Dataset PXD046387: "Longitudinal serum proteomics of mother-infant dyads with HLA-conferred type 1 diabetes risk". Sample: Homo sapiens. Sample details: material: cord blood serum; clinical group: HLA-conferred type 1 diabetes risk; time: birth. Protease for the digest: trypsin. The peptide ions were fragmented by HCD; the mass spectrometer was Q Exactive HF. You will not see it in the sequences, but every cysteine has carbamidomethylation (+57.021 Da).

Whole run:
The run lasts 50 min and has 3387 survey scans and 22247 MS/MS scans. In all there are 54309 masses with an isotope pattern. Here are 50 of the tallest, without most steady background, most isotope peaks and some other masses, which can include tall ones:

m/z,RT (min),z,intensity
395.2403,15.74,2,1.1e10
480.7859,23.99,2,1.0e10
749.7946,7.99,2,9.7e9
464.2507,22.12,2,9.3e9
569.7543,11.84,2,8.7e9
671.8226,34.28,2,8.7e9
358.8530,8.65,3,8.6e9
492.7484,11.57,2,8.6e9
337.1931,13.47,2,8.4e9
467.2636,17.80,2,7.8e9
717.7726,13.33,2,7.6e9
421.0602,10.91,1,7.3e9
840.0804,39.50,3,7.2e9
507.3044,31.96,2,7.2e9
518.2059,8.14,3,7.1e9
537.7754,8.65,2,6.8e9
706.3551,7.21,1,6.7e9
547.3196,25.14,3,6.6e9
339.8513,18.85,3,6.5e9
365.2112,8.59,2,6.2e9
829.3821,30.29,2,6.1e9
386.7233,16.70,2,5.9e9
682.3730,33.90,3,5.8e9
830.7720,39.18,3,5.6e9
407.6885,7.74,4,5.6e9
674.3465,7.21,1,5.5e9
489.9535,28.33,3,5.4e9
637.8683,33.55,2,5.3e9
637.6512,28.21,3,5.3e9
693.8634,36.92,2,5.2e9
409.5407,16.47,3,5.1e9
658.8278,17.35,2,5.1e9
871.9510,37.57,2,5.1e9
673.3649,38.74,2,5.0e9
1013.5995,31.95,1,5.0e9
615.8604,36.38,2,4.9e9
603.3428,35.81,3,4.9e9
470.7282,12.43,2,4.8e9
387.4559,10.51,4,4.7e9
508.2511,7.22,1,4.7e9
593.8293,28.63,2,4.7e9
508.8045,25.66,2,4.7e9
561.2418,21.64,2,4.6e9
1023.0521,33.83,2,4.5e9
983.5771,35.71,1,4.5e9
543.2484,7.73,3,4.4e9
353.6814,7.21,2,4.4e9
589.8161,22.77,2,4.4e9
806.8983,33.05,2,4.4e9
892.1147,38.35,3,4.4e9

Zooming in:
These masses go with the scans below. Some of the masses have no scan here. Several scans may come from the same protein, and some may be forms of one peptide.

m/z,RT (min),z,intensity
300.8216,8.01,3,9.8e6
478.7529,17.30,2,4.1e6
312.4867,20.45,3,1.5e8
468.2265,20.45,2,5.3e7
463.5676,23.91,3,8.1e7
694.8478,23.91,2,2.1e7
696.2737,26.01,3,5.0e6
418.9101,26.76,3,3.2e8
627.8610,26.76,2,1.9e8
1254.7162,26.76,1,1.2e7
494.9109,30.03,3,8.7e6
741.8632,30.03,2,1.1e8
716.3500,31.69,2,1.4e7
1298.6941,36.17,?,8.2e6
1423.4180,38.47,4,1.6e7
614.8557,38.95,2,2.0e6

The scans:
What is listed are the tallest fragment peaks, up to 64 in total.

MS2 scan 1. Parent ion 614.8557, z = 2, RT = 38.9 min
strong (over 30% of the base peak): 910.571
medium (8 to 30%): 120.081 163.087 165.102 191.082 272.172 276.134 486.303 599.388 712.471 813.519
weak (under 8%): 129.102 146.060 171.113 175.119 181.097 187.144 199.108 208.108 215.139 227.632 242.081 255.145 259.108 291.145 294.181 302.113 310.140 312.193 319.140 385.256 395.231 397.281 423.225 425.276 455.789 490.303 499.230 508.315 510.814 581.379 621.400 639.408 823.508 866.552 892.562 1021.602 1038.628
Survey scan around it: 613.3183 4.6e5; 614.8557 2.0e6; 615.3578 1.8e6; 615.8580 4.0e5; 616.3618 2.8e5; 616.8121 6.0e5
Putative peptide: (+43.01)-FQPTLLTLPR
Certainty: probable, 90%
Close rivals: none found
Source protein: Plasma protease C1 inhibitor (SERPING1, P05155)
Matched peaks:
- 120.081: F immonium
- 163.087: a1
- 171.113: internal-PT-CO
- 175.119: y1
- 181.097: internal-PT-H2O
- 187.144: internal-TL-CO
- 191.082: b1
- 199.108: internal-PT
- 215.139: internal-TL
- 255.145: y2-NH3
- 272.172: y2
- 291.145: a2
- 294.181: internal-PTL-H2O
- 302.113: b2-NH3
- 312.193: internal-PTL
- 319.140: b2
- 385.256: y3
- 425.276: internal-PTLL
- 455.789: y8²⁺
- 486.303: y4
- 499.230: b4-H2O
- 510.814: y9-H2O²⁺
- 581.379: y5-H2O
- 599.388: y5
- 639.408: internal-PTLLTL
- 712.471: y6
- 813.519: y7
- 892.562: y8-H2O
- 910.571: y8
- 1021.602: y9-NH3
- 1038.628: y9

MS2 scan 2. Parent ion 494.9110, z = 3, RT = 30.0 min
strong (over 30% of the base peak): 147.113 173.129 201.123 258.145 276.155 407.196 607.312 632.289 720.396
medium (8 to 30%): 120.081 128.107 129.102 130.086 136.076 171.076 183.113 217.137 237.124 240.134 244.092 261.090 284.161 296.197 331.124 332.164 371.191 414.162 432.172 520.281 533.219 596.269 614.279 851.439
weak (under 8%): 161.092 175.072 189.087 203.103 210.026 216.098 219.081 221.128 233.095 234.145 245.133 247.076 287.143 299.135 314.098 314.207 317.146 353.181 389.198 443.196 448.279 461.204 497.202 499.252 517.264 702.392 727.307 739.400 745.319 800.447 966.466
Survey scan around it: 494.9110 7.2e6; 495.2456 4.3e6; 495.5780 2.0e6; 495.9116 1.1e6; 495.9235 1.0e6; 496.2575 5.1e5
Putative peptide: VTTSQDMLSIMEK
Certainty: secure, 99%
Close rivals: none found
Source protein: Plasma protease C1 inhibitor (SERPING1, P05155)
Matched peaks:
- 129.102: y1-H2O
- 130.086: y1-NH3
- 147.113: y1
- 161.092: internal-TS-CO
- 171.076: internal-TS-H2O
- 173.129: a2
- 183.113: b2-H2O
- 189.087: internal-TS
- 201.123: b2
- 203.103: internal-TT
- 216.098: internal-SQ
- 217.137: internal-ML-CO
- 219.081: internal-DM-CO
- 233.095: internal-ME-CO
- 244.092: internal-QD
- 245.133: internal-ML
- 247.076: internal-DM
- 258.145: y2-H2O
- 261.090: internal-ME
- 276.155: y2
- 284.161: b3-H2O
- 296.197: internal-LSI-H2O
- 299.135: internal-TSQ-H2O
- 314.207: internal-LSI
- 317.146: internal-TSQ
- 331.124: internal-SQD
- 332.164: internal-MLS
- 371.191: b4-H2O
- 407.196: y3
- 432.172: internal-TSQD
- 461.204: internal-SIME
- 499.252: b5-H2O
- 517.264: b5
- 520.281: y4
- 607.312: y5
- 614.279: b6-H2O
- 632.289: b6
- 702.392: y6-H2O
- 720.396: y6
- 745.319: b7-H2O
- 851.439: y7
- 966.466: y8

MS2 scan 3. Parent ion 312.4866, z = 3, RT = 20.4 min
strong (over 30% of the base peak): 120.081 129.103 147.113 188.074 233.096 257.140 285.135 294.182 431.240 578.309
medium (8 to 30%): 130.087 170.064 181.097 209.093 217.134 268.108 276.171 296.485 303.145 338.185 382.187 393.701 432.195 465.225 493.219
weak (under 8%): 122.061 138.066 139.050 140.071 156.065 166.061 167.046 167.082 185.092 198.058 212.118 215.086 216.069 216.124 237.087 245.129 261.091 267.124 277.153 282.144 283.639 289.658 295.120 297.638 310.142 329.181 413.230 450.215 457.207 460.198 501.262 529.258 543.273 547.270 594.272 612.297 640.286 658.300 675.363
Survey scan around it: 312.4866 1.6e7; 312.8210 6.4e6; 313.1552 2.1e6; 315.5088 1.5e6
Putative peptide: MEPFHFK
Certainty: secure, 99%
Close rivals: none found
Source protein: Plasma protease C1 inhibitor (SERPING1, P05155)
Matched peaks:
- 120.081: F immonium
- 129.103: y1-H2O
- 130.087: y1-NH3
- 147.113: y1
- 216.124: y3²⁺
- 233.096: a2
- 261.091: b2
- 276.171: y2-H2O
- 277.153: y2-NH3
- 289.658: y4²⁺
- 294.182: y2
- 338.185: y5²⁺
- 382.187: internal-PFH
- 393.701: y6-H2O²⁺
- 413.230: y3-H2O
- 431.240: y3
- 529.258: internal-PFHF
- 578.309: y4
- 675.363: y5

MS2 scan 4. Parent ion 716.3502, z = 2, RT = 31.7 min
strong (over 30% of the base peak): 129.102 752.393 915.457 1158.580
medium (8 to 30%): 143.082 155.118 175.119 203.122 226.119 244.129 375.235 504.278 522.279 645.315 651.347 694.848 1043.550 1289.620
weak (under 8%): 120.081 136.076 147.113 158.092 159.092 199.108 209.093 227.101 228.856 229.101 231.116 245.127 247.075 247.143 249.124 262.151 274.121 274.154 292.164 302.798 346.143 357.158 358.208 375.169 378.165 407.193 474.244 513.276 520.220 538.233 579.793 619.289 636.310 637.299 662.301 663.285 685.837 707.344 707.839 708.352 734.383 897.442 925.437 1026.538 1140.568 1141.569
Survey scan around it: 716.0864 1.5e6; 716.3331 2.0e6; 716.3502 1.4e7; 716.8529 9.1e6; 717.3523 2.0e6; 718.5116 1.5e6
Putative peptide: (+43.01)-VMDKYTFELSR
Certainty: probable, 90%
Close rivals: none found
Source protein: Vitamin D-binding protein (GC, P02774)
Matched peaks:
- 120.081: F immonium
- 136.076: Y immonium
- 143.082: b1
- 158.092: y1-NH3
- 175.119: y1
- 244.129: internal-DK
- 245.127: y2-NH3
- 247.075: internal-MD
- 249.124: internal-TF
- 262.151: y2
- 274.121: b2
- 292.164: internal-KY
- 358.208: y3-NH3
- 375.169: internal-MDK
- 375.235: y3
- 378.165: internal-TFE
- 407.193: internal-DKY
- 504.278: y4
- 513.276: y8-H2O²⁺
- 522.279: y8²⁺
- 538.233: internal-MDKY
- 579.793: y9²⁺
- 636.310: y10-H2O²⁺
- 645.315: y10²⁺
- 651.347: y5
- 662.301: b5-H2O
- 663.285: b5-NH3
- 707.344: precursor-H2O²⁺
- 707.839: precursor-NH3²⁺
- 734.383: y6-H2O
- 752.393: y6
- 897.442: y7-H2O
- 915.457: y7
- 1043.550: y8
- 1140.568: y9-H2O
- 1141.569: y9-H2O isotope
- 1158.580: y9
- 1289.620: y10

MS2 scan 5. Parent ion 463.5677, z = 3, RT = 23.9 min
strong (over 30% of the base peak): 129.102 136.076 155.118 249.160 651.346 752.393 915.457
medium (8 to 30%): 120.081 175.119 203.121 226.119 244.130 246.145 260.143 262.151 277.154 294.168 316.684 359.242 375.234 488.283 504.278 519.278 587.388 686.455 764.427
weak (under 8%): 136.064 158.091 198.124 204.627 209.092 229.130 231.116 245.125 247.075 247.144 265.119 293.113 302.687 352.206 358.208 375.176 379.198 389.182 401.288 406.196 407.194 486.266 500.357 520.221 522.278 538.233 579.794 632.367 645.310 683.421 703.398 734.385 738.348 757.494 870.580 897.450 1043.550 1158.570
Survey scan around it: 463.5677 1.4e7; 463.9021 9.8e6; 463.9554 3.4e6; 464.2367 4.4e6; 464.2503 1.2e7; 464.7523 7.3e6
Compared with scan 4, the neutral mass is about 43.00 Da lighter. Recurring here: scan 4's y5, y6, y7, y8, y8²⁺, y9, y9²⁺ and y10²⁺. Moved by the same mass: scan 4's b2 to 231.116.
Putative peptide: VMDKYTFELSR
Certainty: secure, 99%
Close rivals: none found
Source protein: Vitamin D-binding protein (GC, P02774)
Matched peaks:
- 120.081: F immonium
- 136.076: Y immonium
- 158.091: y1-NH3
- 175.119: y1
- 203.121: a2
- 231.116: b2
- 244.130: y4-NH3²⁺
- 245.125: y2-NH3
- 247.075: internal-MD
- 262.151: y2
- 265.119: internal-YT
- 358.208: y3-NH3
- 375.234: y3
- 407.194: internal-DKY
- 486.266: y4-H2O
- 504.278: y4
- 522.278: y8²⁺
- 538.233: internal-MDKY
- 579.794: y9²⁺
- 645.310: y10²⁺
- 651.346: y5
- 734.385: y6-H2O
- 738.348: b6
- 752.393: y6
- 897.450: y7-H2O
- 915.457: y7
- 1043.550: y8
- 1158.570: y9
Likely interfering peptide: RHPQLAVSVILR, charge 3, m/z 463.62; its peaks: b2 294.168, y3 401.288, y4 500.357, b4 519.278, y5 587.388, b5 632.367, y6 686.455, b6 703.398, y7 757.494, y8 870.580

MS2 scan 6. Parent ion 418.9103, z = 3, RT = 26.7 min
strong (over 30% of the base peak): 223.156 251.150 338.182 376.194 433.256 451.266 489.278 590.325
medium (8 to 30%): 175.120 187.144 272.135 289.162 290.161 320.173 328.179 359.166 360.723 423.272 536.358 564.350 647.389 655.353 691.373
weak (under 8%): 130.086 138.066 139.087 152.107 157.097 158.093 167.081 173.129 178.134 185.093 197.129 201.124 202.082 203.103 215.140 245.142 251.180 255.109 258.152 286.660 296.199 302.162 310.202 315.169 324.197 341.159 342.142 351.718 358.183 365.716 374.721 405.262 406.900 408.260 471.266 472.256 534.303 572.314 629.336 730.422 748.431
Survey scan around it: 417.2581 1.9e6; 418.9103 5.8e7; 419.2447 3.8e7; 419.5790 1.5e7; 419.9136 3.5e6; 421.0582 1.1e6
Putative peptide: HLSLLTTLSNR
Certainty: secure, 99%
Close rivals: none found
Source protein: Vitamin D-binding protein (GC, P02774)
Matched peaks:
- 158.093: y1-NH3
- 173.129: internal-LS-CO
- 175.120: y1
- 185.093: internal-TT-H2O
- 187.144: internal-LT-CO
- 197.129: internal-LT-H2O
- 201.124: internal-LS
- 202.082: internal-SN
- 203.103: internal-TT
- 215.140: internal-LT
- 223.156: a2
- 245.142: y4²⁺
- 251.150: b2
- 272.135: y2-NH3
- 286.660: y5-H2O²⁺
- 289.162: y2
- 320.173: b3-H2O
- 324.197: b6-H2O²⁺
- 338.182: b3
- 358.183: y3-H2O
- 359.166: y3-NH3
- 374.721: b7-H2O²⁺
- 376.194: y3
- 423.272: a4
- 433.256: b4-H2O
- 451.266: b4
- 471.266: y4-H2O
- 472.256: y4-NH3
- 489.278: y4
- 536.358: a5
- 564.350: b5
- 572.314: y5-H2O
- 590.325: y5
- 647.389: b6-H2O
- 691.373: y6
- 748.431: b7-H2O

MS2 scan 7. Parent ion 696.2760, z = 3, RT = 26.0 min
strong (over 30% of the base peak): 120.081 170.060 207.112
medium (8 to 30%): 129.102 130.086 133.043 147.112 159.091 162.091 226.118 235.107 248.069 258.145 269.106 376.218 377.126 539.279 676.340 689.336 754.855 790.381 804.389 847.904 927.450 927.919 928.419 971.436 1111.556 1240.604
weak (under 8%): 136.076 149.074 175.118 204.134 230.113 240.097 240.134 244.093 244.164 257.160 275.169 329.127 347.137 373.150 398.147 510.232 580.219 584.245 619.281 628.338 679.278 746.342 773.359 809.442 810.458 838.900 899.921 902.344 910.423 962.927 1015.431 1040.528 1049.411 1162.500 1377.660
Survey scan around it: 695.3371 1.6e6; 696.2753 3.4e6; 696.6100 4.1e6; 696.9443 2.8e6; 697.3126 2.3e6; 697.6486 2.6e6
Putative peptide: unidentified

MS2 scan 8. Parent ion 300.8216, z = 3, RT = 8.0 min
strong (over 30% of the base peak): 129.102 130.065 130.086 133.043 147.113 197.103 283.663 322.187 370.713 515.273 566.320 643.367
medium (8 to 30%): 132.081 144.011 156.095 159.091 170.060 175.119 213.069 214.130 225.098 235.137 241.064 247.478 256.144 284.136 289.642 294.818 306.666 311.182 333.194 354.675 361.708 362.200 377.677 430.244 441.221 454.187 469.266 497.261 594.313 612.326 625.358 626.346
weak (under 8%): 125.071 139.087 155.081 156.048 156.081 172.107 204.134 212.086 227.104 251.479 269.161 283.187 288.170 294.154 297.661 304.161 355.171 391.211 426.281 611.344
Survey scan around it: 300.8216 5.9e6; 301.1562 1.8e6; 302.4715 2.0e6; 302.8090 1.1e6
Putative peptide: CPGRPWK
Certainty: secure, 99%
Close rivals: none found
Source protein: Kininogen-1 (KNG1, P01042)
Matched peaks:
- 129.102: y1-H2O
- 130.086: y1-NH3
- 133.043: a1
- 147.113: y1
- 159.091: W immonium
- 227.104: b4-H2O²⁺
- 247.478: y6³⁺
- 294.818: precursor-H2O³⁺
- 311.182: internal-PGR
- 322.187: y5²⁺
- 333.194: y2
- 362.200: y6-NH3²⁺
- 370.713: y6²⁺
- 377.677: b6²⁺
- 430.244: y3
- 454.187: b4-NH3
- 497.261: internal-GRPW
- 594.313: internal-PGRPW
- 626.346: y5-NH3
- 643.367: y5

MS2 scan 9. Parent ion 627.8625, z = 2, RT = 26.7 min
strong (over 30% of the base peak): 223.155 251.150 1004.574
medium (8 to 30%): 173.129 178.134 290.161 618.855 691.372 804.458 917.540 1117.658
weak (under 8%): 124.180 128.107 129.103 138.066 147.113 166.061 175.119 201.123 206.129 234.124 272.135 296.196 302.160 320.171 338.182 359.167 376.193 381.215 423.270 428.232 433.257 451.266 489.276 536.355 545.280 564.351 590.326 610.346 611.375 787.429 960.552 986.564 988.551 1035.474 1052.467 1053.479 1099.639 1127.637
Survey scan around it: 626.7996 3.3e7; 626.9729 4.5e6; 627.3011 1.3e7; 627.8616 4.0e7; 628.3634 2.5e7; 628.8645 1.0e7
The same neutral mass as scan 6, in a different charge state and at about the same time. Shared peaks include scan 6's b3, b4, b5, y1, y3, y4, y5 and y6.
Putative peptide: HLSLLTTLSNR
Certainty: secure, 99%
Close rivals: none found
Source protein: Vitamin D-binding protein (GC, P02774)
Matched peaks:
- 173.129: internal-LS-CO
- 175.119: y1
- 201.123: internal-LS
- 223.155: a2
- 251.150: b2
- 272.135: y2-NH3
- 320.171: b3-H2O
- 338.182: b3
- 359.167: y3-NH3
- 376.193: y3
- 423.270: a4
- 433.257: b4-H2O
- 451.266: b4
- 489.276: y4
- 536.355: a5
- 564.351: b5
- 590.326: y5
- 618.855: precursor-H2O²⁺
- 691.372: y6
- 787.429: y7-NH3
- 804.458: y7
- 917.540: y8
- 986.564: y9-H2O
- 1004.574: y9
- 1099.639: y10-H2O
- 1117.658: y10

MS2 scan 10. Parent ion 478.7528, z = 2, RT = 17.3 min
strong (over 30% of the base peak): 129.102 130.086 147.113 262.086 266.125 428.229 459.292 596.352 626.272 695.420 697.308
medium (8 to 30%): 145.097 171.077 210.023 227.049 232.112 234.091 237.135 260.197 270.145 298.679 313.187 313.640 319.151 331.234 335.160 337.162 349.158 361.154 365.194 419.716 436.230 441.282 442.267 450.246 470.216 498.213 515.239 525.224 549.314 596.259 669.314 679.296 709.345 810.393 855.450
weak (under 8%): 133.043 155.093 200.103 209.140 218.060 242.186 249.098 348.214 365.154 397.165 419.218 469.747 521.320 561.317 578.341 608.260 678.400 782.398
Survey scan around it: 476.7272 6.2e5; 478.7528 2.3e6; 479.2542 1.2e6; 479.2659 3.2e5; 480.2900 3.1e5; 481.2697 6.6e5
Putative peptide: TCVHQALK
Certainty: secure, 99%
Close rivals: none found
Source protein: Plasma protease C1 inhibitor (SERPING1, P05155)
Matched peaks:
- 129.102: y1-H2O
- 130.086: y1-NH3
- 133.043: C(cam) immonium
- 147.113: y1
- 200.103: internal-QA
- 209.140: internal-VH-CO
- 234.091: a2
- 237.135: internal-VH
- 242.186: y2-H2O
- 260.197: y2
- 262.086: b2
- 266.125: internal-HQ
- 298.679: y5²⁺
- 313.187: internal-QAL
- 313.640: b5²⁺
- 331.234: y3
- 337.162: internal-HQA
- 348.214: y6²⁺
- 349.158: b6²⁺
- 361.154: b3
- 365.194: internal-VHQ
- 397.165: internal-CVH
- 419.716: y7-NH3²⁺
- 428.229: y7²⁺
- 436.230: internal-VHQA
- 441.282: y4-H2O
- 442.267: y4-NH3
- 450.246: internal-HQAL
- 459.292: y4
- 469.747: precursor-H2O²⁺
- 470.216: a4
- 498.213: b4
- 525.224: internal-CVHQ
- 596.352: y5
- 608.260: b5-H2O
- 626.272: b5
- 669.314: a6
- 678.400: y6-NH3
- 679.296: b6-H2O
- 695.420: y6
- 697.308: b6
- 782.398: a7
- 810.393: b7
- 855.450: y7

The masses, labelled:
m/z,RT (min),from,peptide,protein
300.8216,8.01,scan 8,CPGRPWK,KNG1
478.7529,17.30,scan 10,TCVHQALK,SERPING1
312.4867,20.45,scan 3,MEPFHFK,SERPING1
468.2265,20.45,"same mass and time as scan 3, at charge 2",MEPFHFK,SERPING1
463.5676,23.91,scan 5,VMDKYTFELSR,GC
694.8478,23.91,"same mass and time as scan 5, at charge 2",VMDKYTFELSR,GC
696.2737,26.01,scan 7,unlabelled,-
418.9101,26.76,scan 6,HLSLLTTLSNR,GC
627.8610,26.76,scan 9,HLSLLTTLSNR,GC
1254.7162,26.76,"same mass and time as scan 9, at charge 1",HLSLLTTLSNR,GC
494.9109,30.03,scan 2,VTTSQDMLSIMEK,SERPING1
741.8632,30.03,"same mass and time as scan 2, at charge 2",VTTSQDMLSIMEK,SERPING1
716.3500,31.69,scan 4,(+43.01)-VMDKYTFELSR,GC
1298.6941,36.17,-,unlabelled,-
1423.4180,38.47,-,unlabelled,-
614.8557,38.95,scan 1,(+43.01)-FQPTLLTLPR,SERPING1

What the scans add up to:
- Scans 1, 2, 3 and 10: 4 peptides of Plasma protease C1 inhibitor (SERPING1, P05155). These scans cover residues 204-211, 310-316, 391-400 and 403-415 of its 500 residues.
- Scans 4, 5, 6 and 9: 2 peptides of Vitamin D-binding protein (GC, P02774). These scans cover residues 208-218 and 342-352 of its 474 residues.